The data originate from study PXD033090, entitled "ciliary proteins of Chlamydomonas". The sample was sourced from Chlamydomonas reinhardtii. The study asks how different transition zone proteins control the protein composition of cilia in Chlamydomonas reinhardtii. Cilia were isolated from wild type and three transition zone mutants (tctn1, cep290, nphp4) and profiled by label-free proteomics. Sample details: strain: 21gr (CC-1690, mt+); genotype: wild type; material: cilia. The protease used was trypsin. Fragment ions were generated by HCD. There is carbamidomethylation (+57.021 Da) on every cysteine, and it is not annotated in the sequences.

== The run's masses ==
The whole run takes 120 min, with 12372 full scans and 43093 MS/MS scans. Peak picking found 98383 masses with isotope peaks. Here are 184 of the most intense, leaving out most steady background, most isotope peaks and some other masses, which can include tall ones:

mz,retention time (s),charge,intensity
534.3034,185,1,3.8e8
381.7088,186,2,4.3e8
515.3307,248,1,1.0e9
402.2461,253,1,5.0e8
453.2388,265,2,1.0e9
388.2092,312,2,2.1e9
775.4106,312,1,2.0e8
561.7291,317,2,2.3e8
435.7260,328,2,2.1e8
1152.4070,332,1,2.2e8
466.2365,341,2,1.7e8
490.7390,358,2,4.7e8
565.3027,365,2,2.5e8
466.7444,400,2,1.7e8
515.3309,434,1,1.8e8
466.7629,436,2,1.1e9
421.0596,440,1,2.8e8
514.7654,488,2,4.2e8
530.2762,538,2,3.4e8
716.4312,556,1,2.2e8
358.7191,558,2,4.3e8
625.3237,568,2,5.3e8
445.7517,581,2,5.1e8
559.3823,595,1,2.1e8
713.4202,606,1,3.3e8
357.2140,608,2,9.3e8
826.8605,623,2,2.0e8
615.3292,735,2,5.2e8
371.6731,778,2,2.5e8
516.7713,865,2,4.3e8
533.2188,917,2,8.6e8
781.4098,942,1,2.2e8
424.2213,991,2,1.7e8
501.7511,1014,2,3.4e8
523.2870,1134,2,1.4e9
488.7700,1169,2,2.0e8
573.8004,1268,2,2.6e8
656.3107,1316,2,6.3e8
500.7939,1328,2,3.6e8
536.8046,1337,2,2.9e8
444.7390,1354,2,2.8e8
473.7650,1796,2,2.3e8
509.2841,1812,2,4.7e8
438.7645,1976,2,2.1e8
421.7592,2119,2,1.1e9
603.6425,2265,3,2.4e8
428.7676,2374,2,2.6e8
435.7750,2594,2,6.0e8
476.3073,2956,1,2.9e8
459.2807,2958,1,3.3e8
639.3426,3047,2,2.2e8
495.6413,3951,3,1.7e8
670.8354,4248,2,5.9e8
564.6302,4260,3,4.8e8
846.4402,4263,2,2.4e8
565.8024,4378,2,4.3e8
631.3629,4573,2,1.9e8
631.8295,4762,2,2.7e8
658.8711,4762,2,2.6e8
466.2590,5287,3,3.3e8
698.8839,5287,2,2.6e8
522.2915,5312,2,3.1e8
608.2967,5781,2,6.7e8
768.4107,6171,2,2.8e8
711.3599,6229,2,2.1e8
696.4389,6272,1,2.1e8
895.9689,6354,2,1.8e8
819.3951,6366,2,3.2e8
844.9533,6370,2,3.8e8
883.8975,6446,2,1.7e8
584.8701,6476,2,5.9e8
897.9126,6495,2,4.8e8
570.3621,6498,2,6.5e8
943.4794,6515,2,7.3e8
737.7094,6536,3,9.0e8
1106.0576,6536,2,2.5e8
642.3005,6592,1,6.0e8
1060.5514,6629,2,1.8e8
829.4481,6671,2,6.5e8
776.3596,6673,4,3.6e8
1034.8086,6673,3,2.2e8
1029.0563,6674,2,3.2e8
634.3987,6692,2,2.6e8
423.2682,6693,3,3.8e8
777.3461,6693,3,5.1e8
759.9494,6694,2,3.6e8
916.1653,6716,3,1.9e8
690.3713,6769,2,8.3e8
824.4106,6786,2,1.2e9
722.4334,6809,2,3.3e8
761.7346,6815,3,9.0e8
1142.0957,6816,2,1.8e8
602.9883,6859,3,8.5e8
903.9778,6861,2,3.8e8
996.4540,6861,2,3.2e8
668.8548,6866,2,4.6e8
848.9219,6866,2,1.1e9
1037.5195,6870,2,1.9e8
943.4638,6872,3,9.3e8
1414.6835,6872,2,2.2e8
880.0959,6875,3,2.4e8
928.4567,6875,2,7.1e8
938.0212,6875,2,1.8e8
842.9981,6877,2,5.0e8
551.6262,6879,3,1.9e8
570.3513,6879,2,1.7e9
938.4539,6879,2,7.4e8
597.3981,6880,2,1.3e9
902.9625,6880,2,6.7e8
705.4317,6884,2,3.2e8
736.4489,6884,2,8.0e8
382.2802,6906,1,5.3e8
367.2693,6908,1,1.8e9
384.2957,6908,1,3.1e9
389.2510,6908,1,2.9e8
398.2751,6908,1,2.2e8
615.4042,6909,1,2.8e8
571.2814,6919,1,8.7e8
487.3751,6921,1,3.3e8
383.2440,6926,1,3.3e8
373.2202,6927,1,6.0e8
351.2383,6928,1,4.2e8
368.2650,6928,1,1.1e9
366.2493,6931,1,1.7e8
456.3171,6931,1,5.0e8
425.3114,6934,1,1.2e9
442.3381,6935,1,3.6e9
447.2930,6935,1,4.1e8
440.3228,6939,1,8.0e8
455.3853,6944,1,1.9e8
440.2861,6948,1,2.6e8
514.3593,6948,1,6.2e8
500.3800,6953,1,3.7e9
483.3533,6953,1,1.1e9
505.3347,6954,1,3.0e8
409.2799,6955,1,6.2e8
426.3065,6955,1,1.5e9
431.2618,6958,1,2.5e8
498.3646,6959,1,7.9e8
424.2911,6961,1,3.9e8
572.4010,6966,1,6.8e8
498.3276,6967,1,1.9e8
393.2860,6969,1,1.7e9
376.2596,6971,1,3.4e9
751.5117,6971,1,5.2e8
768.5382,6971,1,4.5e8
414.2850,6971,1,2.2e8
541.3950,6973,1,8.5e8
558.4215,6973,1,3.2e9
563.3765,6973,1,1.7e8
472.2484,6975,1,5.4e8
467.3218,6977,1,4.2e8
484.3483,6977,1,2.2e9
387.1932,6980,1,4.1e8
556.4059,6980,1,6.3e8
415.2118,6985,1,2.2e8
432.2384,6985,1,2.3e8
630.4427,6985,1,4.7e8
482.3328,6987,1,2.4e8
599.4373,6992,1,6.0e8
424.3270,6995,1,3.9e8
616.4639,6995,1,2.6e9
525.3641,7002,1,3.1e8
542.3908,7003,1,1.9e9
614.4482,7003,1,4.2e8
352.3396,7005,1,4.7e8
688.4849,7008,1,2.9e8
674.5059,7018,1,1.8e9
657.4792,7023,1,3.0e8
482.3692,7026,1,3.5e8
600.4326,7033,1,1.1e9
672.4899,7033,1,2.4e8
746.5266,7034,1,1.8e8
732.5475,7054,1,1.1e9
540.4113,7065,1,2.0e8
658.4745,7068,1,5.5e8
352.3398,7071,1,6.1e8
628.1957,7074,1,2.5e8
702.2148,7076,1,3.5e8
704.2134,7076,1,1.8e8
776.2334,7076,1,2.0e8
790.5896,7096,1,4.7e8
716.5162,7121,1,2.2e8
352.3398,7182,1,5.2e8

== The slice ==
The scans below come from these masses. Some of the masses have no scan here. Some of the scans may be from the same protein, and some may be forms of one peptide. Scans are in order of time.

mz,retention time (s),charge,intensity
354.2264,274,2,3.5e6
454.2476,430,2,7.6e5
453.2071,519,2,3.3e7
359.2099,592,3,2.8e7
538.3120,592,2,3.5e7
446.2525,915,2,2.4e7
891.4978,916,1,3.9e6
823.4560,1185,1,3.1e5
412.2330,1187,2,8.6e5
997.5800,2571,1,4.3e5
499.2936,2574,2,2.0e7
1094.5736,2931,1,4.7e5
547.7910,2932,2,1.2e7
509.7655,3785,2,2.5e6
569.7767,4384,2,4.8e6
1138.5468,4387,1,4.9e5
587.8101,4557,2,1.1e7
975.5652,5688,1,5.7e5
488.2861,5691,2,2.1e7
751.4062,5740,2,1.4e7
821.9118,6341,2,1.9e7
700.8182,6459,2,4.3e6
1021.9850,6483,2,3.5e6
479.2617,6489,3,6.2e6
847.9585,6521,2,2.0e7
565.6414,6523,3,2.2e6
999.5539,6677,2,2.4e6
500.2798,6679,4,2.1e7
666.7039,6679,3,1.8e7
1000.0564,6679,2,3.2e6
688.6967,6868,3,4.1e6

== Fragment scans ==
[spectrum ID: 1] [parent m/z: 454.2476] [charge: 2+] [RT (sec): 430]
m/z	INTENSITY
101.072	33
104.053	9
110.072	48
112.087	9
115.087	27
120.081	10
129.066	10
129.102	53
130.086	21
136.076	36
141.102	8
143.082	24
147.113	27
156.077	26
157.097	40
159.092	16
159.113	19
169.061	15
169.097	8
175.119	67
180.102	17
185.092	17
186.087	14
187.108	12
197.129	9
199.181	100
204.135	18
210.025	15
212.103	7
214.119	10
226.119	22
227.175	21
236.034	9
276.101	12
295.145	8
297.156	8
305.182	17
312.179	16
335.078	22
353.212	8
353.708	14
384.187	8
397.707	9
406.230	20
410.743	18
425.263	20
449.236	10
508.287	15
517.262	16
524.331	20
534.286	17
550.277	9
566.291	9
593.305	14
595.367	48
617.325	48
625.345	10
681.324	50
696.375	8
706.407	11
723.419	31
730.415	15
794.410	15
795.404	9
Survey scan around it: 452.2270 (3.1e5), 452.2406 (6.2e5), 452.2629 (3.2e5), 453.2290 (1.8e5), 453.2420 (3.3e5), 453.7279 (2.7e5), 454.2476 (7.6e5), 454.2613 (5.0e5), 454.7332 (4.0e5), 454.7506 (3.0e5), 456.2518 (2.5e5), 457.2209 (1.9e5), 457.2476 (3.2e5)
Assignment: LLM(ox)QTTGK
ID confidence: highly likely
Source protein: Dynein beta chain, flagellar outer arm (ODA4, Q39565)
Interpreted peaks: 101.072 immonium Q; 104.053 immonium M; 129.102 y1-18; 130.086 y1-17; 147.113 y1; 187.108 y2-17; 199.181 a2; 204.135 y2; 227.175 b2; 305.182 y3; 397.707 y7^2; 406.230 y4; 517.262 y5-17; 534.286 y5; 617.325 y6-64; 681.324 y6; 730.415 y7-64; 794.410 y7
Probable second peptide in the scan: SPQAVIHR, 2+, precursor 454.26. Ions: 175.119 y1; 185.092 b2; 312.179 y2; 384.187 b4; 425.263 y3; 524.331 y4; 595.367 y5

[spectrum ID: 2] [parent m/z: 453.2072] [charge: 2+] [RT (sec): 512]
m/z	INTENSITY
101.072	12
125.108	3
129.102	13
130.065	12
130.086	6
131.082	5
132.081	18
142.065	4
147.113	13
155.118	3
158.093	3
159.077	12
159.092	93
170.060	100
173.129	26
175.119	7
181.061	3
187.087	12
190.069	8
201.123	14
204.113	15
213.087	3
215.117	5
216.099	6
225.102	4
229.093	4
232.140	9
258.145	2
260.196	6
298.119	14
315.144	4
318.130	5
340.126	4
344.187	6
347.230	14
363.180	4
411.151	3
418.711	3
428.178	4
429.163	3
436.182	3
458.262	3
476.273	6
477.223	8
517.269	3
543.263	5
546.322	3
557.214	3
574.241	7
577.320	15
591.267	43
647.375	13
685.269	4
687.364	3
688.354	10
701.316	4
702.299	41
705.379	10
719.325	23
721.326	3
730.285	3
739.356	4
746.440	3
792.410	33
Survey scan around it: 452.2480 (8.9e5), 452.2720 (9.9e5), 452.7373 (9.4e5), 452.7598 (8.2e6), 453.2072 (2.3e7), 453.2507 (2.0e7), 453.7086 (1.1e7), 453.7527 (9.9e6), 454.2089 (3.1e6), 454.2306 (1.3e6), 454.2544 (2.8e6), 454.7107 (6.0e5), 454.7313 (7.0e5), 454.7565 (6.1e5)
Assignment: WQNNMGR
ID confidence: almost certain
Source protein: Dynein beta chain, flagellar outer arm (ODA4, Q39565)
Interpreted peaks: 101.072 immonium Q; 158.093 y1-17; 159.092 immonium W; 175.119 y1; 215.117 y2-17; 232.140 y2; 298.119 b2-17; 315.144 b2; 363.180 y3; 477.223 y4; 574.241 y5-17; 591.267 y5; 702.299 y6-17; 719.325 y6

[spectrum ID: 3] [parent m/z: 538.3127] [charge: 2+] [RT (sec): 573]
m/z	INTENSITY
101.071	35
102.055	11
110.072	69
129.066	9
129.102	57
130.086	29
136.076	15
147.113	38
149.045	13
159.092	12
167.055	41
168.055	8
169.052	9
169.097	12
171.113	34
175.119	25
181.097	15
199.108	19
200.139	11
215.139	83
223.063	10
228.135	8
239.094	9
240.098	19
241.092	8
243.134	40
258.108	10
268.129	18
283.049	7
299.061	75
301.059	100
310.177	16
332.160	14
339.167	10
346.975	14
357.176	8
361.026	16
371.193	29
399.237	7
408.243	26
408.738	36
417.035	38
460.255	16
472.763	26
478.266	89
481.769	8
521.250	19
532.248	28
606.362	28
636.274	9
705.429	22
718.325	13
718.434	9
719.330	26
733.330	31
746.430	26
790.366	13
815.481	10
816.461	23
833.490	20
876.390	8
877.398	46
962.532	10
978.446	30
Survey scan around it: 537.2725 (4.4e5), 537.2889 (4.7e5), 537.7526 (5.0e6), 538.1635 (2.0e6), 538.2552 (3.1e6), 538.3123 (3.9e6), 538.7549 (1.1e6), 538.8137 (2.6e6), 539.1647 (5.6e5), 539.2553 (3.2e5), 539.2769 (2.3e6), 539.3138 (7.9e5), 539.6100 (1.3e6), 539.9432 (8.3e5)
Assignment: LEQVKPAYK
ID confidence: almost certain
Source protein: Dynein beta chain, flagellar outer arm (ODA4, Q39565)
Interpreted peaks: 101.071 immonium Q; 102.055 immonium E; 129.102 y1-18; 130.086 y1-17; 136.076 immonium Y; 147.113 y1; 215.139 a2; 243.134 b2; 310.177 y2; 332.160 int. PAY; 339.167 int. EQV-18; 357.176 int. EQV; 371.193 b3; 408.738 y7-17^2; 460.255 y4-18; 472.763 y8-18^2; 478.266 y4; 481.769 y8^2; 606.362 y5; 705.429 y6; 816.461 y7-17; 833.490 y7; 962.532 y8

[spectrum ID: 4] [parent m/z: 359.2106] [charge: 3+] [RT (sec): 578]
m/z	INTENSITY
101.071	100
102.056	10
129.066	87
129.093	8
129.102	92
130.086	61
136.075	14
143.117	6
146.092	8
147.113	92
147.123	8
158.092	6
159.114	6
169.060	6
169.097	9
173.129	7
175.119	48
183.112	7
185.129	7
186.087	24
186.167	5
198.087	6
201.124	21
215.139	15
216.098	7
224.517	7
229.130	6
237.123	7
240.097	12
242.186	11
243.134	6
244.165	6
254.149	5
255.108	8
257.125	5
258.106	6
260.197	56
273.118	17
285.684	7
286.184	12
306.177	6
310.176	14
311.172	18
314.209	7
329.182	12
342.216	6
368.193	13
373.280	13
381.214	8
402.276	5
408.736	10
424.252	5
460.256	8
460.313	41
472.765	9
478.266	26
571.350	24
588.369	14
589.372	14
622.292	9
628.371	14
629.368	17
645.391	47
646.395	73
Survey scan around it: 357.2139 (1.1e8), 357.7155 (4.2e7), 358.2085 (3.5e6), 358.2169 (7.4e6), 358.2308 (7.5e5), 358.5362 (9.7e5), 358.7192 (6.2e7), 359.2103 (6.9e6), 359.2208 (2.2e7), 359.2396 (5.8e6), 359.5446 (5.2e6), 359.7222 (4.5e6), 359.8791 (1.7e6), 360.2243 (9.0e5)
The same neutral mass as scan 3, in a different charge state and at about the same time. Recurring here: that scan's b2, y1, y2 and y4.
Assignment: LEQVKPAYK
ID confidence: almost certain
Source protein: Dynein beta chain, flagellar outer arm (ODA4, Q39565)
Interpreted peaks: 101.071 immonium Q; 102.056 immonium E; 129.102 y1-18; 130.086 y1-17; 136.075 immonium Y; 147.113 y1; 215.139 a2; 243.134 b2; 310.176 y2; 381.214 y3; 408.736 y7-17^2; 460.256 y4-18; 472.765 y8-18^2; 478.266 y4
Probable second peptide in the scan: AGQSLLK, 2+, precursor 358.72. Ions: 129.066 b2; 257.125 b3; 260.197 y2; 373.280 y3; 460.313 y4; 588.369 y5; 645.391 y6

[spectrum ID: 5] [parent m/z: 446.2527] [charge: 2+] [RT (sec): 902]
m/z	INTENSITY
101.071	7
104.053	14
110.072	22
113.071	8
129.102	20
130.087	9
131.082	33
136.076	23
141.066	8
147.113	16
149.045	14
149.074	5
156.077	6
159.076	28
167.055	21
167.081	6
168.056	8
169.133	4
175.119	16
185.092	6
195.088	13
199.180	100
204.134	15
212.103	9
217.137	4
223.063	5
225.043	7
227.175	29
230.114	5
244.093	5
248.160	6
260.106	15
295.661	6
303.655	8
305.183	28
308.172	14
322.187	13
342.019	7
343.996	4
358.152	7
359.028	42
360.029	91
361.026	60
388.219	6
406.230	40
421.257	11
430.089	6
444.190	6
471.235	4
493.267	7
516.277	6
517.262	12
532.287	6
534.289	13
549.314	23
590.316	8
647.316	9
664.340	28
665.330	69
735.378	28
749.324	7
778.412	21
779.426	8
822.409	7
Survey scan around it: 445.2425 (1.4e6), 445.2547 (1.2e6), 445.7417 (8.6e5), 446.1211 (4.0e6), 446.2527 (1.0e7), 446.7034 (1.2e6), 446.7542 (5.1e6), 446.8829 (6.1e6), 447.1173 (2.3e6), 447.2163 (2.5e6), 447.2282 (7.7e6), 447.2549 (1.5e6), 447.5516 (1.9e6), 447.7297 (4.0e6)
Against scan 1, this peptide measures about 15.99 Da lighter. Shared peaks include scan 1's b2, y1, y2, y3, y4 and y5. Shifted by that mass: scan 1's y6 to 665.330, y7 to 778.412.
Assignment: LLMQTTGK
ID confidence: almost certain
Source protein: Dynein beta chain, flagellar outer arm (ODA4, Q39565)
Interpreted peaks: 101.071 immonium Q; 104.053 immonium M; 129.102 y1-18; 130.087 y1-17; 147.113 y1; 199.180 a2; 204.134 y2; 227.175 b2; 305.183 y3; 388.219 y4-18; 406.230 y4; 516.277 y5-18; 517.262 y5-17; 534.289 y5; 647.316 y6-18; 665.330 y6; 778.412 y7
Probable second peptide in the scan: LGHYYDPSTGTK, 3+, precursor 446.88. Ions: 248.160 y2; 308.172 b3; 471.235 b4; 590.316 y6; 749.324 b6

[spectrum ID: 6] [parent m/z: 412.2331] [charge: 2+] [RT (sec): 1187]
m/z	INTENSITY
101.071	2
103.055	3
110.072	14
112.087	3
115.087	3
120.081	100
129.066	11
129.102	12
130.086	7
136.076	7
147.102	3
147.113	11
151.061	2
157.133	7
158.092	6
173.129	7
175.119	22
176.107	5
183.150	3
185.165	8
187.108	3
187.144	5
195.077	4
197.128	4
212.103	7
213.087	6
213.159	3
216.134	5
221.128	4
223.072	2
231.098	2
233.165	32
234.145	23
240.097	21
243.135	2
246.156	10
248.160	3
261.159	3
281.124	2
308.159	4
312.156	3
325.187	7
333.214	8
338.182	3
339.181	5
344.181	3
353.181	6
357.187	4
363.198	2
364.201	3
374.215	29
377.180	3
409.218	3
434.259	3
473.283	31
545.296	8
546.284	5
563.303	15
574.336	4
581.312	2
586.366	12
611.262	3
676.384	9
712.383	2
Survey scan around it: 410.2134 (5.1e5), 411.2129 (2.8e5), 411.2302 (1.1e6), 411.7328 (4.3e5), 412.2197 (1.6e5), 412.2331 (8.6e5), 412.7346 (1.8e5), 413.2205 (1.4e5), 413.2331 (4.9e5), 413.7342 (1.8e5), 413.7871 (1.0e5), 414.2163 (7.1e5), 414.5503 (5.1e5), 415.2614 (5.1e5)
Assignment: FLETVSK
ID confidence: almost certain
Source protein: Dynein beta chain, flagellar outer arm (ODA4, Q39565)
Interpreted peaks: 120.081 immonium F; 129.102 y1-18; 130.086 y1-17; 147.113 y1; 187.108 int. VS; 213.087 int. ET-18; 216.134 y2-18; 231.098 int. ET; 233.165 a2; 234.145 y2; 243.135 int. LE; 261.159 b2; 333.214 y3; 344.181 int. LET; 434.259 y4; 545.296 y5-18; 546.284 y5-17; 563.303 y5; 676.384 y6

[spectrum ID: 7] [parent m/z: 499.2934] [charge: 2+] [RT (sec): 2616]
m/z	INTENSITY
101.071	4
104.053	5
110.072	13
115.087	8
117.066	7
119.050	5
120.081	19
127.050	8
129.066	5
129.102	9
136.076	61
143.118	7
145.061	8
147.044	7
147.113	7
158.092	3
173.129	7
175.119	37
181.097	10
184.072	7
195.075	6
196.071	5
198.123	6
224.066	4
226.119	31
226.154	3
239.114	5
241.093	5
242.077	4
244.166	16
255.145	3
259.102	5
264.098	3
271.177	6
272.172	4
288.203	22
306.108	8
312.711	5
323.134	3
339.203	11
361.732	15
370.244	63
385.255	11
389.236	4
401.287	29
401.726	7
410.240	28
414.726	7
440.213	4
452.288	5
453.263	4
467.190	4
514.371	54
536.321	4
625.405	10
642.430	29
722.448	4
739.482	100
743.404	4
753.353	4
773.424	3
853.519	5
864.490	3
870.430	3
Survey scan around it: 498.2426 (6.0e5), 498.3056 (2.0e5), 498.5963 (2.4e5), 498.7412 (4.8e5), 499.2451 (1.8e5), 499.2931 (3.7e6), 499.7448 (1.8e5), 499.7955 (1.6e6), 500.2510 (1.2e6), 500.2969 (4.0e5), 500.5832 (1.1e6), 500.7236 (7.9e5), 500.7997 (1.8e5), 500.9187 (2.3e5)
Assignment: GSNPQLILR
ID confidence: almost certain
Source protein: Dynein beta chain, flagellar outer arm (ODA4, Q39565)
Interpreted peaks: 101.071 immonium Q; 117.066 a2; 127.050 b2-18; 145.061 b2; 158.092 y1-17; 175.119 y1; 198.123 int. PQ-28; 226.119 int. PQ; 241.093 b3-18; 242.077 b3-17; 259.102 b3; 271.177 y2-17; 288.203 y2; 339.203 int. PQL; 361.732 y6-17^2; 370.244 y6^2; 401.287 y3; 452.288 int. PQLI; 467.190 b5-17; 514.371 y4; 625.405 y5-17; 642.430 y5; 739.482 y6; 853.519 y7

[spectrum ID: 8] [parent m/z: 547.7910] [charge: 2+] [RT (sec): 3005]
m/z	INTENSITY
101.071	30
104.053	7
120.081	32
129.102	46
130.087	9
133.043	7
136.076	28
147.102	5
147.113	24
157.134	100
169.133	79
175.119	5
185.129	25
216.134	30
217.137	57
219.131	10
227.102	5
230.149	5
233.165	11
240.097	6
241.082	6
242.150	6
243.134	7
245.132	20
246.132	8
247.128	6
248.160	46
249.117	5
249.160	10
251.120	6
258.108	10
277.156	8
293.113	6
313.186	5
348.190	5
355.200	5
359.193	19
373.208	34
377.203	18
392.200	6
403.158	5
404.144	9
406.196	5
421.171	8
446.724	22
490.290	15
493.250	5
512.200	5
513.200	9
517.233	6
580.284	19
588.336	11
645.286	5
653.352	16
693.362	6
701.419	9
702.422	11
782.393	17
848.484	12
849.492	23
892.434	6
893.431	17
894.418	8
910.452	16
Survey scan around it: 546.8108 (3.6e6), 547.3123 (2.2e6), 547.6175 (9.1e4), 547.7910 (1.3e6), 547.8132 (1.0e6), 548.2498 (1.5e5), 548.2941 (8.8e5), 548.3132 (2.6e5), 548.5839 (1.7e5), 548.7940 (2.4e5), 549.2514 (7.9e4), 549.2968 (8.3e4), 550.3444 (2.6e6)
Assignment: ALQEYLETK
ID confidence: almost certain
Source protein: Dynein beta chain, flagellar outer arm (ODA4, Q39565)
Interpreted peaks: 101.071 immonium Q; 129.102 y1-18; 130.087 y1-17; 136.076 immonium Y; 147.113 y1; 157.134 a2; 185.129 b2; 230.149 y2-18; 248.160 y2; 313.186 b3; 359.193 y3-18; 377.203 y3; 403.158 int. QEY-18; 406.196 int. EYL; 421.171 int. QEY; 446.724 y7-18^2; 490.290 y4; 653.352 y5; 782.393 y6; 892.434 y7-18; 893.431 y7-17; 910.452 y7
Probable second peptide in the scan: LMFLSKPEK, 2+, precursor 546.81. Ions: 245.132 b2; 373.208 y3; 392.200 b3; 588.336 y5; 701.419 y6; 848.484 y7

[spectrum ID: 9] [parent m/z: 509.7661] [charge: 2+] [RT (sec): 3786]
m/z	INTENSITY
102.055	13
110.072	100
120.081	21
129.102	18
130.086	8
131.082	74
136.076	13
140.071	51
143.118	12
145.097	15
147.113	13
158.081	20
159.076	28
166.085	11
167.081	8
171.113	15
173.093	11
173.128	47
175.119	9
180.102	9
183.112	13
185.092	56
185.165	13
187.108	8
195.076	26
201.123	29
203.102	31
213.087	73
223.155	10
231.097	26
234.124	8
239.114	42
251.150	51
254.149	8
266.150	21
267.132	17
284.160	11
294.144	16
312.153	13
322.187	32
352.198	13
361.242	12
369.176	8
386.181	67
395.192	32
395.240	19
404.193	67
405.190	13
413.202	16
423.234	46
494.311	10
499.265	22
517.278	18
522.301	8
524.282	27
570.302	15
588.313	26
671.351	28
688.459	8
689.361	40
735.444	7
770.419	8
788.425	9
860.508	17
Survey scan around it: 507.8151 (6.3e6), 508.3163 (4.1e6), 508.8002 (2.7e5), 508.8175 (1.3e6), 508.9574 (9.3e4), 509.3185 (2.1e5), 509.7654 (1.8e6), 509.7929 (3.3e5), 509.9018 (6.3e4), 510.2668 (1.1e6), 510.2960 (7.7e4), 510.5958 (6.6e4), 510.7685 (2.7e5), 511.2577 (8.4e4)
Assignment: ETVTALHTF
ID confidence: almost certain
Source protein: Dynein beta chain, flagellar outer arm (ODA4, Q39565)
Interpreted peaks: 102.055 a1; 110.072 immonium H; 120.081 immonium F; 145.097 int. TA-28; 166.085 y1; 173.093 int. TA; 173.128 int. TV-28; 183.112 int. TV-18; 201.123 int. TV; 203.102 a2; 213.087 b2-18; 223.155 int. LH-28; 231.097 b2; 239.114 int. HT; 251.150 int. LH; 267.132 y2; 312.153 b3-18; 322.187 int. ALH; 352.198 int. LHT; 386.181 y3-18; 404.193 y3; 413.202 b4-18; 423.234 int. TALH; 499.265 y4-18; 517.278 y4; 570.302 y5-18; 588.313 y5; 671.351 y6-18; 689.361 y6; 770.419 y7-18; 788.425 y7

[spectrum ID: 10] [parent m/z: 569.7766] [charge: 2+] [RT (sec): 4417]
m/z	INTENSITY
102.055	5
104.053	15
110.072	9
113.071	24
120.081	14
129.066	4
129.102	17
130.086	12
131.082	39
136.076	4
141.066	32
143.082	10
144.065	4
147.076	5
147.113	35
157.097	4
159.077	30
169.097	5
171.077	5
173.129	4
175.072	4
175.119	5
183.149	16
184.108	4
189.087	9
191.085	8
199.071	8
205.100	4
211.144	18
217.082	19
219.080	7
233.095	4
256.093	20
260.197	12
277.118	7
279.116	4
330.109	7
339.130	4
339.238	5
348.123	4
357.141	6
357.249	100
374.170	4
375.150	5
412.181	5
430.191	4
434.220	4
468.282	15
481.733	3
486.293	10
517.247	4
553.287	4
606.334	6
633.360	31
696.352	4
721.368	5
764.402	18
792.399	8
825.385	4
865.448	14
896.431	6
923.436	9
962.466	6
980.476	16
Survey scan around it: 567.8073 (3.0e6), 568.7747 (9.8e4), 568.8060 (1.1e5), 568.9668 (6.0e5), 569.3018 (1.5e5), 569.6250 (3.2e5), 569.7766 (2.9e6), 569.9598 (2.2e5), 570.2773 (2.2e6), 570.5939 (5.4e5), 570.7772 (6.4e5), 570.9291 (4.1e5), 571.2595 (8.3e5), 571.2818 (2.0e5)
Assignment: GTDTMFEPLK
ID confidence: almost certain
Source protein: Dynein beta chain, flagellar outer arm (ODA4, Q39565)
Interpreted peaks: 102.055 immonium E; 104.053 immonium M; 120.081 immonium F; 129.102 y1-18; 130.086 y1-17; 131.082 a2; 141.066 b2-18; 147.113 y1; 159.077 b2; 183.149 int. PL-28; 189.087 int. TD-28; 199.071 int. TD-18; 205.100 int. TM-28; 211.144 int. PL; 217.082 int. TD; 233.095 int. TM; 256.093 b3-18; 260.197 y2; 277.118 int. FE; 279.116 int. MF; 330.109 int. DTM-18; 339.238 y3-18; 348.123 int. DTM; 357.141 b4-18; 357.249 y3; 374.170 int. FEP; 375.150 b4; 468.282 y4-18; 481.733 y8-18^2; 486.293 y4; 633.360 y5; 764.402 y6; 865.448 y7; 962.466 y8-18; 980.476 y8

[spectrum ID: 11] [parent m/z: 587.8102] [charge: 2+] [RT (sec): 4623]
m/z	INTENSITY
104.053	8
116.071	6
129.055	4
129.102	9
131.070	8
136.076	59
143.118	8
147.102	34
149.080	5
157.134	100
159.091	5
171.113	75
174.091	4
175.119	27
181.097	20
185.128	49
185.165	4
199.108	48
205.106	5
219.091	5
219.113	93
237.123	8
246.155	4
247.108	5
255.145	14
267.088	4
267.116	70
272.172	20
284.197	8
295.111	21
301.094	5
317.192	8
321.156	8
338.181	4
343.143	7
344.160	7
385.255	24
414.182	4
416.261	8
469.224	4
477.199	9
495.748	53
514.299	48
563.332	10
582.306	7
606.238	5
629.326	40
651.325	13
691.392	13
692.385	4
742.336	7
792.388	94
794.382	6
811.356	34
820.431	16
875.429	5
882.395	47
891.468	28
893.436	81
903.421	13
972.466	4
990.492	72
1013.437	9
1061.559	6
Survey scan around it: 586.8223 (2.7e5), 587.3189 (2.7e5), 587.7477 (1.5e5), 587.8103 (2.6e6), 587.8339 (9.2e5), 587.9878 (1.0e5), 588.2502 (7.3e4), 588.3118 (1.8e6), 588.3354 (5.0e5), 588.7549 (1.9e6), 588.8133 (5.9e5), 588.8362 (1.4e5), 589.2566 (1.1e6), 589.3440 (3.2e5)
Assignment: AIPTYDELPR
ID confidence: almost certain
Source protein: Dynein beta chain, flagellar outer arm (ODA4, Q39565)
Interpreted peaks: 136.076 immonium Y; 157.134 a2; 171.113 int. PT-28; 175.119 y1; 181.097 int. PT-18; 185.128 b2; 199.108 int. PT; 255.145 y2-17; 272.172 y2; 385.255 y3; 477.199 int. PTYD; 495.748 y8^2; 514.299 y4; 606.238 int. PTYDE; 629.326 y5; 792.388 y6; 875.429 y7-18; 893.436 y7; 990.492 y8

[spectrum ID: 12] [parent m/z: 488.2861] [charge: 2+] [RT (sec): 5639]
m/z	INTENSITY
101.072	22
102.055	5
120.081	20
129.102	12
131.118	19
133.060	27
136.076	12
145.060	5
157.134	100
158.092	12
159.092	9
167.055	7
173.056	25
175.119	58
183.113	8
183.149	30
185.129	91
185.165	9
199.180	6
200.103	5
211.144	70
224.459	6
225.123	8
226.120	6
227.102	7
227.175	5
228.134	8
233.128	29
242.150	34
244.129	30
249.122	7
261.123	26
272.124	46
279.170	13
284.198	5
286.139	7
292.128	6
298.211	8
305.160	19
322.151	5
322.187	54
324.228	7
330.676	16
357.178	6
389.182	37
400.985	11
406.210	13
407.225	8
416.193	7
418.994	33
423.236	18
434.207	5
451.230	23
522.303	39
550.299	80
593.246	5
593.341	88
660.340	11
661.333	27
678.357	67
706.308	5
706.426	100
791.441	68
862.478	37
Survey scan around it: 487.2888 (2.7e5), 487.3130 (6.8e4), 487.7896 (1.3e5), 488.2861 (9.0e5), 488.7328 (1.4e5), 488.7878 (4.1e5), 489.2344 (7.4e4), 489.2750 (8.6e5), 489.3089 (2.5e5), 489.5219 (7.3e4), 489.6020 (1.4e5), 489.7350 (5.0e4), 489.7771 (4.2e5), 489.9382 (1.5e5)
Assignment: LALQVEFR
ID confidence: almost certain
Source protein: Dynein beta chain, flagellar outer arm (ODA4, Q39565)
Interpreted peaks: 101.072 immonium Q; 102.055 immonium E; 120.081 immonium F; 157.134 a2; 158.092 y1-17; 175.119 y1; 185.129 b2; 228.134 int. QV; 242.150 int. LQ; 298.211 b3; 305.160 y2-17; 322.187 y2; 330.676 y5-18^2; 357.178 int. QVE; 434.207 y3-17; 451.230 y3; 550.299 y4; 660.340 y5-18; 661.333 y5-17; 678.357 y5; 791.441 y6; 862.478 y7
Probable second peptide in the scan: DGVLAVTFR, 2+, precursor 489.28. Ions: 173.056 b2; 272.124 b3; 423.236 y3; 522.303 y4; 593.341 y5; 706.426 y6

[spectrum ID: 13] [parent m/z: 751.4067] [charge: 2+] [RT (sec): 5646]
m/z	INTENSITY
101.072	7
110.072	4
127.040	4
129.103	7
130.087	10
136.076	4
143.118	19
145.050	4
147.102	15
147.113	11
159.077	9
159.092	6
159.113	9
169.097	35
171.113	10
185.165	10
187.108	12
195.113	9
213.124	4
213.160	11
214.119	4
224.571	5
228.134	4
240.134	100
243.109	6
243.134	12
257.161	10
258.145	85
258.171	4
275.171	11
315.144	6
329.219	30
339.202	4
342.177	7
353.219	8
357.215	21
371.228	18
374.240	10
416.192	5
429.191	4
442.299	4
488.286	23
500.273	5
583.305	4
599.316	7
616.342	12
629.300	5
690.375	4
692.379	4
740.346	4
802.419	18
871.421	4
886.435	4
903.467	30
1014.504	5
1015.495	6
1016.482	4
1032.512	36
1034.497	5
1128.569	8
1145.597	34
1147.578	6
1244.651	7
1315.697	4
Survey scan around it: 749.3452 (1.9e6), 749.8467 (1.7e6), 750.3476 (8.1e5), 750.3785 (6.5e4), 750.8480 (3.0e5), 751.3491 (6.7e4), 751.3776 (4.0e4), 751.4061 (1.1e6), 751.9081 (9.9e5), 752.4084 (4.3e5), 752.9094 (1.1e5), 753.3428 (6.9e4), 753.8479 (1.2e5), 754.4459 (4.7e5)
Assignment: VSAVLETWQNVQK
ID confidence: almost certain
Source protein: Dynein beta chain, flagellar outer arm (ODA4, Q39565)
Interpreted peaks: 101.072 immonium Q; 129.103 y1-18; 130.087 y1-17; 143.118 int. AV-28; 147.113 y1; 159.077 int. SA; 159.092 immonium W; 159.113 a2; 169.097 b2-18; 171.113 int. AV; 185.165 int. VL-28; 187.108 b2; 213.160 int. VL; 214.119 int. NV; 228.134 int. VQ; 240.134 b3-18; 243.109 int. QN; 243.134 int. LE; 257.161 y2-18; 258.145 b3; 275.171 y2; 315.144 int. WQ; 329.219 a4; 339.202 b4-18; 342.177 int. QNV; 357.215 b4; 371.228 int. SAVL; 374.240 y3; 416.192 int. TWQ; 429.191 int. WQN; 488.286 y4; 599.316 y5-17; 616.342 y5; 802.419 y6; 886.435 y7-17; 903.467 y7; 1014.504 y8-18; 1032.512 y8; 1128.569 b10; 1145.597 y9; 1315.697 y11

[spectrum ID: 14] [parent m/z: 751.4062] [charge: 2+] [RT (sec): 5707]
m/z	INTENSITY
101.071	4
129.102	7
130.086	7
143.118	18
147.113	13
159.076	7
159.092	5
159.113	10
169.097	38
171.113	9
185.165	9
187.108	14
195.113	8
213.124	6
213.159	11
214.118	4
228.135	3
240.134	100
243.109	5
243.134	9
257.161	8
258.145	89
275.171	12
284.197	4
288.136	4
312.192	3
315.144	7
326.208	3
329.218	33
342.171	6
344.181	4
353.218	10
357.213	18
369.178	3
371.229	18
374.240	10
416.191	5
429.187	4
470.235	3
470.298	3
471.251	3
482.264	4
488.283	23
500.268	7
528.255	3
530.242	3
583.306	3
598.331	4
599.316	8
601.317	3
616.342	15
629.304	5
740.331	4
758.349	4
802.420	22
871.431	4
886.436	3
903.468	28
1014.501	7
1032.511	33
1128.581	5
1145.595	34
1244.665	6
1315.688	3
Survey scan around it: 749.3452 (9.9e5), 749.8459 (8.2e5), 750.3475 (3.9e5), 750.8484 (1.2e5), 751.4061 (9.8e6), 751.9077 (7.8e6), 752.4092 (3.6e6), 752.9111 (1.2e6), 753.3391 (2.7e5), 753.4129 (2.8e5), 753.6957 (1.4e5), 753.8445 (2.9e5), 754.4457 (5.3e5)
Same precursor as scan 13. The peaks in common include that scan's y2, y3, y4, y5, y6, y7, y8 and y9.
Assignment: VSAVLETWQNVQK
ID confidence: almost certain
Source protein: Dynein beta chain, flagellar outer arm (ODA4, Q39565)
Interpreted peaks: 101.071 immonium Q; 129.102 y1-18; 130.086 y1-17; 143.118 int. AV-28; 147.113 y1; 159.076 int. SA; 159.092 immonium W; 159.113 a2; 169.097 b2-18; 171.113 int. AV; 185.165 int. VL-28; 187.108 b2; 213.159 int. VL; 214.118 int. NV; 228.135 int. VQ; 240.134 b3-18; 243.109 int. QN; 243.134 int. LE; 257.161 y2-18; 258.145 b3; 275.171 y2; 284.197 int. AVL; 288.136 int. TW; 315.144 int. WQ; 329.218 a4; 344.181 int. LET; 357.213 b4; 371.229 int. SAVL; 374.240 y3; 416.191 int. TWQ; 429.187 int. WQN; 470.235 int. QNVQ; 470.298 b5; 471.251 y4-17; 488.283 y4; 528.255 int. WQNV; 599.316 y5-17; 616.342 y5; 802.420 y6; 886.436 y7-17; 903.468 y7; 1014.501 y8-18; 1032.511 y8; 1145.595 y9; 1244.665 y10

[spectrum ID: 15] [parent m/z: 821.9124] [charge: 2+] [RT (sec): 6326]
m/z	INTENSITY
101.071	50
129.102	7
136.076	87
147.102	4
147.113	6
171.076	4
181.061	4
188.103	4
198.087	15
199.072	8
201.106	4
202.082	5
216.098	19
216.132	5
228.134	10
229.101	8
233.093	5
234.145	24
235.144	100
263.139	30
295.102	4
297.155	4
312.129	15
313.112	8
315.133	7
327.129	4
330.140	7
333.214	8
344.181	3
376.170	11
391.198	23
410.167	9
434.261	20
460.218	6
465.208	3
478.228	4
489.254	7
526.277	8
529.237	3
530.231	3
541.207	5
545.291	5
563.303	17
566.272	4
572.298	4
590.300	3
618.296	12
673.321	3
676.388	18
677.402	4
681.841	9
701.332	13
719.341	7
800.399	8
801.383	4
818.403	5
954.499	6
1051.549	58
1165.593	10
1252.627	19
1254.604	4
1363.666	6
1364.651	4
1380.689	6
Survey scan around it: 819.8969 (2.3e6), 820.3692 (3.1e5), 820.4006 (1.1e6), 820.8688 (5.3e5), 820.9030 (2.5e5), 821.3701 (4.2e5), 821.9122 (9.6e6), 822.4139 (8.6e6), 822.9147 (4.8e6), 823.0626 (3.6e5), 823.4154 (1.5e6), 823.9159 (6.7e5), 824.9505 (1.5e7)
Compared with scan 6, this peptide measures about 819.36 Da heavier. The peaks in common include scan 6's y1, y2, y3, y4, y5 and y6.
Assignment: YVQSNPMFLETVSK
ID confidence: almost certain
Source protein: Dynein beta chain, flagellar outer arm (ODA4, Q39565)
Interpreted peaks: 101.071 immonium Q; 129.102 y1-18; 136.076 immonium Y; 147.113 y1; 188.103 int. QS-28; 198.087 int. QS-18; 201.106 int. PM-28; 202.082 int. SN; 216.098 int. QS; 216.132 y2-18; 228.134 int. VQ; 229.101 int. PM; 234.145 y2; 235.144 a2; 263.139 b2; 312.129 int. QSN-18; 330.140 int. QSN; 333.214 y3; 344.181 int. LET; 376.170 int. PMF; 391.198 b3; 434.261 y4; 460.218 b4-18; 478.228 b4; 489.254 int. PMFL; 526.277 y9^2; 545.291 y5-18; 563.303 y5; 618.296 int. PMFLE; 676.388 y6; 681.841 y12-18^2; 719.341 int. PMFLET; 954.499 y8; 1051.549 y9; 1165.593 y10; 1252.627 y11; 1363.666 y12-17; 1380.689 y12

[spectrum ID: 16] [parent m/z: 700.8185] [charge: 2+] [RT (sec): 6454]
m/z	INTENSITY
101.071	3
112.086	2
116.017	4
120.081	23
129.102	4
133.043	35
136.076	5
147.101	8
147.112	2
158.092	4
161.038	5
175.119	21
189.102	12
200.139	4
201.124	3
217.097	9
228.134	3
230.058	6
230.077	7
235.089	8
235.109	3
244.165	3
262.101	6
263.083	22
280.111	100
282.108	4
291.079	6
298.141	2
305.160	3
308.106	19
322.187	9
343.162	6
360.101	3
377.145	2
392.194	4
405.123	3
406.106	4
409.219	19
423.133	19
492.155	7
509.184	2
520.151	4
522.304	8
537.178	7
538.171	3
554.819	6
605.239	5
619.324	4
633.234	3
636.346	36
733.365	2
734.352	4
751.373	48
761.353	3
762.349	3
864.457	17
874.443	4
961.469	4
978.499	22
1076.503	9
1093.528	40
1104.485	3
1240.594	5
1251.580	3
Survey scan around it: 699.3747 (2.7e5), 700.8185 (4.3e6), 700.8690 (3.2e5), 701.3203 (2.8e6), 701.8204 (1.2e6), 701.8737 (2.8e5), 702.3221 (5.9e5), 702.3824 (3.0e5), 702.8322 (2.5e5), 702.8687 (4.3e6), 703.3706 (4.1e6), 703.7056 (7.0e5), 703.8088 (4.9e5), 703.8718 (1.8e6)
Assignment: CFDNIDNLSFR
ID confidence: almost certain
Source protein: Dynein beta chain, flagellar outer arm (ODA4, Q39565)
Interpreted peaks: 112.086 immonium R-17; 120.081 immonium F; 133.043 a1; 158.092 y1-17; 175.119 y1; 200.139 int. NI-28; 201.124 int. LS; 217.097 int. SF-18; 228.134 int. NI; 230.077 int. DN; 235.109 int. SF; 280.111 a2; 305.160 y2-17; 308.106 b2; 322.187 y2; 343.162 int. DNI; 377.145 int. FDN; 392.194 y3-17; 405.123 b3-18; 409.219 y3; 423.133 b3; 509.184 a4; 520.151 b4-17; 522.304 y4; 537.178 b4; 619.324 y5-17; 633.234 b5-17; 636.346 y5; 733.365 y6-18; 734.352 y6-17; 751.373 y6; 864.457 y7; 961.469 y8-17; 978.499 y8; 1076.503 y9-17; 1093.528 y9; 1240.594 y10

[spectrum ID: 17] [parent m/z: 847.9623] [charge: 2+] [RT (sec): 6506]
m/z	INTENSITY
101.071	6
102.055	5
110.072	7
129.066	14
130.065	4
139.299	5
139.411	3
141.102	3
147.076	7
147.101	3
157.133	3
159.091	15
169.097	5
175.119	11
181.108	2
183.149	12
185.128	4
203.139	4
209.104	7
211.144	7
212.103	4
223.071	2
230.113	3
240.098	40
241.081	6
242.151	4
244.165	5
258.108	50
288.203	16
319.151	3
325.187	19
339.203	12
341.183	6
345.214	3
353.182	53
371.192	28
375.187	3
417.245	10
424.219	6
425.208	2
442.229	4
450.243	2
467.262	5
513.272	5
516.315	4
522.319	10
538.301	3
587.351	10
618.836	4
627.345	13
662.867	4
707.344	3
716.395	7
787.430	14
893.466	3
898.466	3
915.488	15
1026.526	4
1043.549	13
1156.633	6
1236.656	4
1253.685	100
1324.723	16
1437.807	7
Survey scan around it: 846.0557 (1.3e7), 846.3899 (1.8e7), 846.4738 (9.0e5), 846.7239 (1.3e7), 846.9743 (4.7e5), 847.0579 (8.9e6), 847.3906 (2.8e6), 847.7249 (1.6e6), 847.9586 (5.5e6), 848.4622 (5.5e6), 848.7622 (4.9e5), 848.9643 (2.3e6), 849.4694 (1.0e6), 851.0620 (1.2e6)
Assignment: EQLAPLQQAEAVEIR
ID confidence: almost certain
Source protein: Dynein beta chain, flagellar outer arm (ODA4, Q39565)
Interpreted peaks: 101.071 immonium Q; 102.055 a1; 141.102 int. AP-28; 157.133 int. LA-28; 169.097 int. AP; 175.119 y1; 183.149 int. PL-28; 185.128 int. LA; 211.144 int. PL; 230.113 a2; 240.098 b2-18; 241.081 b2-17; 242.151 int. QL; 258.108 b2; 288.203 y2; 339.203 int. PLQ; 353.182 b3-18; 371.192 b3; 417.245 y3; 424.219 b4-18; 425.208 b4-17; 442.229 b4; 467.262 int. PLQQ; 513.272 y9-18^2; 516.315 y4; 538.301 int. PLQQA; 587.351 y5; 618.836 y11-17^2; 627.345 y11^2; 662.867 y12^2; 716.395 y6; 787.430 y7; 898.466 y8-17; 915.488 y8; 1026.526 y9-17; 1043.549 y9; 1156.633 y10; 1236.656 y11-17; 1253.685 y11; 1324.723 y12; 1437.807 y13

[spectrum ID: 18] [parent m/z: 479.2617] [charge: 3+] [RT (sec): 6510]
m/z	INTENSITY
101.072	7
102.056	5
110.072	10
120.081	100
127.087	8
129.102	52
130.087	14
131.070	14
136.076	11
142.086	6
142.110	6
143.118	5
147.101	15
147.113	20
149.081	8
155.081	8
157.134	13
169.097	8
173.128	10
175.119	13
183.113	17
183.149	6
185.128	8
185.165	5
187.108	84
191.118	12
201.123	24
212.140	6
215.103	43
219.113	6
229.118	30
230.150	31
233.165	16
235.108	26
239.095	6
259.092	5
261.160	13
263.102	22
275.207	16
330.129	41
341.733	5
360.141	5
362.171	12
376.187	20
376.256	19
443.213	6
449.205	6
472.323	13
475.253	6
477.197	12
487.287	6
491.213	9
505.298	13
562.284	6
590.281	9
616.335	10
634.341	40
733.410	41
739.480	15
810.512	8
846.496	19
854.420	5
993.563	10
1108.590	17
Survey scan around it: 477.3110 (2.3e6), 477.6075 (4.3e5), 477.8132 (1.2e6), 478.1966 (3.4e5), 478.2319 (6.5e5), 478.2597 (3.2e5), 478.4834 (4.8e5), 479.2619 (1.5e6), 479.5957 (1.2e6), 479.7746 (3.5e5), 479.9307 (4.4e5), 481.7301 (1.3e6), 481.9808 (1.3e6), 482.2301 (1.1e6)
Assignment: IDVDFLVEETKK
ID confidence: almost certain
Source protein: Dynein beta chain, flagellar outer arm (ODA4, Q39565)
Interpreted peaks: 102.056 immonium E; 120.081 immonium F; 129.102 y1-18; 130.087 y1-17; 147.113 y1; 201.123 a2; 229.118 b2; 275.207 y2; 330.129 int. DVD; 360.141 int. EET; 362.171 int. VDF; 376.187 int. DFL; 376.256 y3; 443.213 b4; 475.253 int. VDFL; 477.197 int. DVDF; 487.287 y4-18; 505.298 y4; 562.284 a5; 590.281 b5; 616.335 y5-18; 634.341 y5; 733.410 y6; 846.496 y7; 993.563 y8; 1108.590 y9

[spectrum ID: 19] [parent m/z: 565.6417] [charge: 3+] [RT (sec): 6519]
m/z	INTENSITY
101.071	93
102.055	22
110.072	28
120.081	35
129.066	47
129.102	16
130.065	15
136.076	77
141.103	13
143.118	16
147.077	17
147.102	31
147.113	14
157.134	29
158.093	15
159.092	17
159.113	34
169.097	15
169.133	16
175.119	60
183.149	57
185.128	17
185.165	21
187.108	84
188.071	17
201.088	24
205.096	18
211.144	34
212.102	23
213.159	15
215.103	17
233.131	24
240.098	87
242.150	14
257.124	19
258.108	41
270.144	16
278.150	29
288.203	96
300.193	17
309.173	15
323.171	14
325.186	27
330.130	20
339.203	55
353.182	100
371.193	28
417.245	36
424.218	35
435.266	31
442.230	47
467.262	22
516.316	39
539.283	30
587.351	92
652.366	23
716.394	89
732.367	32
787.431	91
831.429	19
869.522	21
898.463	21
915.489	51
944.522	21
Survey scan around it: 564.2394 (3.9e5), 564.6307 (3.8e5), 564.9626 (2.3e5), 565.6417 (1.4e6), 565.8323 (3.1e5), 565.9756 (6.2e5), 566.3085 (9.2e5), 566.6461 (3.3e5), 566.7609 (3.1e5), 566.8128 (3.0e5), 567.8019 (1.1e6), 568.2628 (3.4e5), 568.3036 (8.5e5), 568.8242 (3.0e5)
The same neutral mass as scan 17, at another charge and at about the same time. Shared peaks include that scan's y1, y2, y3, y4, y5, y6, y7 and y8.
Assignment: EQLAPLQQAEAVEIR
ID confidence: almost certain
Source protein: Dynein beta chain, flagellar outer arm (ODA4, Q39565)
Interpreted peaks: 101.071 immonium Q; 102.055 a1; 141.103 int. AP-28; 157.134 int. LA-28; 158.093 y1-17; 169.097 int. AP; 175.119 y1; 183.149 int. PL-28; 185.128 int. LA; 201.088 int. AE; 211.144 int. PL; 240.098 b2-18; 242.150 int. QL; 257.124 int. QQ; 258.108 b2; 288.203 y2; 339.203 int. PLQ; 353.182 b3-18; 371.193 b3; 417.245 y3; 424.218 b4-18; 442.230 b4; 467.262 int. PLQQ; 516.316 y4; 539.283 b5; 587.351 y5; 652.366 b6; 716.394 y6; 787.431 y7; 898.463 y8-17; 915.489 y8

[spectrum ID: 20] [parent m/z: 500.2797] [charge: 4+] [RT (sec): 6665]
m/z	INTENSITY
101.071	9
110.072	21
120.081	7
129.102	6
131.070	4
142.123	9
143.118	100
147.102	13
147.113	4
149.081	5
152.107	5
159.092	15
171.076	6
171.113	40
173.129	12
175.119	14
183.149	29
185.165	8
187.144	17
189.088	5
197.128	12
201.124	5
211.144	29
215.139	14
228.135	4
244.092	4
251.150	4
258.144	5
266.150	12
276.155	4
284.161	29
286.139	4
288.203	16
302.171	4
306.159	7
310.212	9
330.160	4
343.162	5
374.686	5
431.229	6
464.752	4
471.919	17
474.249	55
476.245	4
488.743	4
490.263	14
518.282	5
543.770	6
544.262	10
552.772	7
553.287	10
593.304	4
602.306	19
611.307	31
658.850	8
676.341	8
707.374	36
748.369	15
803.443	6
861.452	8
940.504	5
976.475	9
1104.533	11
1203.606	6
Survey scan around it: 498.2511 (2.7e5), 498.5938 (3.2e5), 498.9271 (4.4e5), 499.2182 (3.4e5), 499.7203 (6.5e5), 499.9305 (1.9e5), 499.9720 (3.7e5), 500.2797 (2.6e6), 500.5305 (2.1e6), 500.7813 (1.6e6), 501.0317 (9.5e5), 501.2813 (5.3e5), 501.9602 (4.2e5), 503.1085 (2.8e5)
Assignment: AVLTSLPLVQDLHHPAMR
ID confidence: almost certain
Source protein: Dynein beta chain, flagellar outer arm (ODA4, Q39565)
Interpreted peaks: 101.071 immonium Q; 110.072 immonium H; 143.118 a2; 171.076 int. TS-18; 171.113 b2; 173.129 int. SL-28; 175.119 y1; 183.149 int. LP-28; 187.144 int. LT-28; 189.088 int. TS; 197.128 int. LT-18; 201.124 int. SL; 211.144 int. LP; 215.139 int. LT; 228.135 int. VQ; 244.092 int. QD; 251.150 int. LH; 284.161 int. LTS-18; 302.171 int. LTS; 306.159 y2; 310.212 int. PLV; 343.162 int. VQD; 374.686 y6^2; 431.229 y7^2; 471.919 y12^3; 474.249 y4; 488.743 y8^2; 543.770 y9-18^2; 544.262 y9-17^2; 552.772 y9^2; 593.304 y10-18^2; 602.306 y10^2; 611.307 y5; 658.850 y11^2; 707.374 y12^2; 748.369 y6; 861.452 y7; 976.475 y8; 1104.533 y9; 1203.606 y10

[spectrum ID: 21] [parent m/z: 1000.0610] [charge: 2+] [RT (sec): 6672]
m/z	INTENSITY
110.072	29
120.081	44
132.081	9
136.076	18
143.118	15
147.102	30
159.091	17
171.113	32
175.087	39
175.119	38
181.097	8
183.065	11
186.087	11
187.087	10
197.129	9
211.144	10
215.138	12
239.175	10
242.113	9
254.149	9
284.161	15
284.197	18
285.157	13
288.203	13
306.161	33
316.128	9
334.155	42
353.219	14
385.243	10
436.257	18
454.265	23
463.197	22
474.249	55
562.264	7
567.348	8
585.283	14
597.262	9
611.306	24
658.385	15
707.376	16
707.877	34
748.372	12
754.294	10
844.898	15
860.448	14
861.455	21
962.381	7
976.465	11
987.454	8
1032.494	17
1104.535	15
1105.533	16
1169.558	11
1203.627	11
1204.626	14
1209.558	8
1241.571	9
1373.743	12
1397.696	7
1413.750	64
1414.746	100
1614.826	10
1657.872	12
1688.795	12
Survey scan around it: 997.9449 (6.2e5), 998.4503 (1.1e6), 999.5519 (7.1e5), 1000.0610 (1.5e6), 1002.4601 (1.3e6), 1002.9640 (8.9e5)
Assignment: AVLTSLPLVQDLHHPAMR as its M+1 isotope
ID confidence: highly likely
Source protein: Dynein beta chain, flagellar outer arm (ODA4, Q39565)
Interpreted peaks: 110.072 immonium H; 143.118 a2; 171.113 b2; 175.119 y1; 284.197 b3; 306.161 y2; 385.243 b4; 454.265 b5-18; 474.249 y4; 567.348 b6-18; 611.306 y5; 707.376 y12^2; 707.877 y12^2 M+1; 748.372 y6; 861.455 y7; 976.465 y8; 1104.535 y9; 1105.533 y9 M+1; 1203.627 y10; 1204.626 y10 M+1; 1413.750 y12; 1414.746 y12 M+1

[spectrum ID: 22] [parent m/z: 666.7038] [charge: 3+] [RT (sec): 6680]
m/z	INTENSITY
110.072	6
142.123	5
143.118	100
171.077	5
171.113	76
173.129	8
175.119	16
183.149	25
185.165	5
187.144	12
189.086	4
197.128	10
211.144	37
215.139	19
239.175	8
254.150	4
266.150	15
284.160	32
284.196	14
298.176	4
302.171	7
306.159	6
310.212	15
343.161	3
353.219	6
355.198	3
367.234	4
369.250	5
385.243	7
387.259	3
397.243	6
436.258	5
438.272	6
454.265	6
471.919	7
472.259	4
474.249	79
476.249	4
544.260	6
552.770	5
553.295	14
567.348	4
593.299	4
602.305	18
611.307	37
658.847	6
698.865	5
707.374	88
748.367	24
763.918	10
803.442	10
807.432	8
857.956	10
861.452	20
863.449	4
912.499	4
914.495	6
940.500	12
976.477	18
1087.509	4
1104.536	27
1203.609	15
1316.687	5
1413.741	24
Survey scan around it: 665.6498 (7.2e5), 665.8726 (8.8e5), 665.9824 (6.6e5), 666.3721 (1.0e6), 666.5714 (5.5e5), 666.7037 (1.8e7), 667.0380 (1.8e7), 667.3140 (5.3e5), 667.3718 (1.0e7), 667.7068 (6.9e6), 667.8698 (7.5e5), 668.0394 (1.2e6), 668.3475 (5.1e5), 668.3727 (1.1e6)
The same neutral mass as scan 20, at another charge and at about the same time. Recurring here: scan 20's y7, y8, y9, y9^2, y10, y10^2, y11^2 and y12^2.
Assignment: AVLTSLPLVQDLHHPAMR
ID confidence: almost certain
Source protein: Dynein beta chain, flagellar outer arm (ODA4, Q39565)
Interpreted peaks: 110.072 immonium H; 143.118 a2; 171.077 int. TS-18; 171.113 b2; 175.119 y1; 183.149 int. LP-28; 187.144 int. LT-28; 189.086 int. TS; 197.128 int. LT-18; 211.144 int. LP; 215.139 int. LT; 284.160 int. LTS-18; 284.196 b3; 298.176 int. SLP; 302.171 int. LTS; 306.159 y2; 310.212 int. PLV; 343.161 int. VQD; 367.234 b4-18; 385.243 b4; 438.272 int. PLVQ; 454.265 b5-18; 474.249 y4; 544.260 y9-17^2; 552.770 y9^2; 553.295 int. PLVQD; 567.348 b6-18; 593.299 y10-18^2; 602.305 y10^2; 611.307 y5; 658.847 y11^2; 698.865 y12-17^2; 707.374 y12^2; 748.367 y6; 763.918 y13^2; 807.432 y14^2; 857.956 y15^2; 861.452 y7; 912.499 b17^2; 914.495 y16^2; 976.477 y8; 1087.509 y9-17; 1104.536 y9; 1203.609 y10; 1316.687 y11; 1413.741 y12

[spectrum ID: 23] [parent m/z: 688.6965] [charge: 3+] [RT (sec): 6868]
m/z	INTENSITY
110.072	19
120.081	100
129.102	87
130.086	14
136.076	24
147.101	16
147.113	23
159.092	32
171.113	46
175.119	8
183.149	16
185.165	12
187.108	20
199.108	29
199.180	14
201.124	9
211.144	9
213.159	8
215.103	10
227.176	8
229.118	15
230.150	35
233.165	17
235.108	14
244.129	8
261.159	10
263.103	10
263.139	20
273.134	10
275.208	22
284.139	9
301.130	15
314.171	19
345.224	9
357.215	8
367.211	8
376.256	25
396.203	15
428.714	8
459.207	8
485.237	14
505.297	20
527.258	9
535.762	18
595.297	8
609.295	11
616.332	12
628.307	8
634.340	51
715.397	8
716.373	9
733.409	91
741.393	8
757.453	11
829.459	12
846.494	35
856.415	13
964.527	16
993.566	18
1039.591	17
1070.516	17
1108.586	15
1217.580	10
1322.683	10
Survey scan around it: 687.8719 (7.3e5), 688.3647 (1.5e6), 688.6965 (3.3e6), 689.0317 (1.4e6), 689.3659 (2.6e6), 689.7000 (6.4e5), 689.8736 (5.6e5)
Assignment: TPWDKIDVDFLVEETKK as its M+1 isotope
ID confidence: almost certain
Source protein: Dynein beta chain, flagellar outer arm (ODA4, Q39565)
Interpreted peaks: 120.081 immonium F; 129.102 y1-18; 130.086 y1-17; 147.113 y1; 159.092 immonium W; 171.113 a2; 185.165 int. LV-28; 187.108 int. DV-28; 199.108 b2; 201.124 int. ID-28; 213.159 int. LV; 215.103 int. DV; 229.118 int. ID; 230.150 int. TK; 233.165 int. FL-28; 235.108 int. DF-28; 244.129 int. DK; 261.159 int. FL; 263.103 int. DF; 275.208 y2; 284.139 int. PW; 357.215 int. DKI; 367.211 y6^2; 376.256 y3; 428.714 b7^2; 459.207 int. VEET; 505.297 y4; 527.258 int. PWDK; 535.762 b9^2; 609.295 b10^2; 616.332 y5-18; 628.307 b5; 634.340 y5; 715.397 y6-18; 733.409 y6; 741.393 b6; 829.459 y7-17; 846.494 y7; 856.415 b7; 993.566 y8; 1070.516 b9; 1108.586 y9; 1217.580 b10; 1322.683 y11

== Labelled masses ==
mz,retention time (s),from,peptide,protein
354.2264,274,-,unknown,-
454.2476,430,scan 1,LLM(ox)QTTGK,ODA4
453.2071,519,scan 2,WQNNMGR,ODA4
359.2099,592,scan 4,LEQVKPAYK,ODA4
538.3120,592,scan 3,LEQVKPAYK,ODA4
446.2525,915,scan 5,LLMQTTGK,ODA4
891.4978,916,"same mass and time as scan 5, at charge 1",LLMQTTGK,ODA4
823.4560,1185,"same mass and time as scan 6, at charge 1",FLETVSK,ODA4
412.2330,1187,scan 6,FLETVSK,ODA4
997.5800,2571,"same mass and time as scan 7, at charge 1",GSNPQLILR,ODA4
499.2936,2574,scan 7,GSNPQLILR,ODA4
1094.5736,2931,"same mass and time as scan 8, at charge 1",ALQEYLETK,ODA4
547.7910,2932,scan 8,ALQEYLETK,ODA4
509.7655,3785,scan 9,ETVTALHTF,ODA4
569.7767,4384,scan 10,GTDTMFEPLK,ODA4
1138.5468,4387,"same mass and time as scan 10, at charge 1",GTDTMFEPLK,ODA4
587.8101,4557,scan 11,AIPTYDELPR,ODA4
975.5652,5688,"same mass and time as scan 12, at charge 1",LALQVEFR,ODA4
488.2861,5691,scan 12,LALQVEFR,ODA4
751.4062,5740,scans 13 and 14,VSAVLETWQNVQK,ODA4
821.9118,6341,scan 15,YVQSNPMFLETVSK,ODA4
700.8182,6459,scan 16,CFDNIDNLSFR,ODA4
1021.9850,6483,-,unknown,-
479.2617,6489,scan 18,IDVDFLVEETKK,ODA4
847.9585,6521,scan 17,EQLAPLQQAEAVEIR,ODA4
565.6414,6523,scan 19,EQLAPLQQAEAVEIR,ODA4
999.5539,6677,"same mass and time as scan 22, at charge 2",AVLTSLPLVQDLHHPAMR,ODA4
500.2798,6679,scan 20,AVLTSLPLVQDLHHPAMR,ODA4
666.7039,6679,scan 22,AVLTSLPLVQDLHHPAMR,ODA4
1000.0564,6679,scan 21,AVLTSLPLVQDLHHPAMR as its M+1 isotope,ODA4
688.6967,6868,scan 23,TPWDKIDVDFLVEETKK as its M+1 isotope,ODA4

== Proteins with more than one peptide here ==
- Scans 1, 2, 3, 4, 5, 6, 7, 8, 9, 10, 11, 12, 13, 14, 15, 16, 17, 18, 19, 20, 21, 22 and 23: 17 peptides of Dynein beta chain, flagellar outer arm (ODA4, Q39565). These scans cover residues 1192-1210, 1241-1255, 1287-1295, 1368-1384, 1411-1428, 1434-1441, 1533-1566, 1638-1646, 1668-1676, 1681-1691, 1738-1745 and 1747-1756 of its 4568 residues.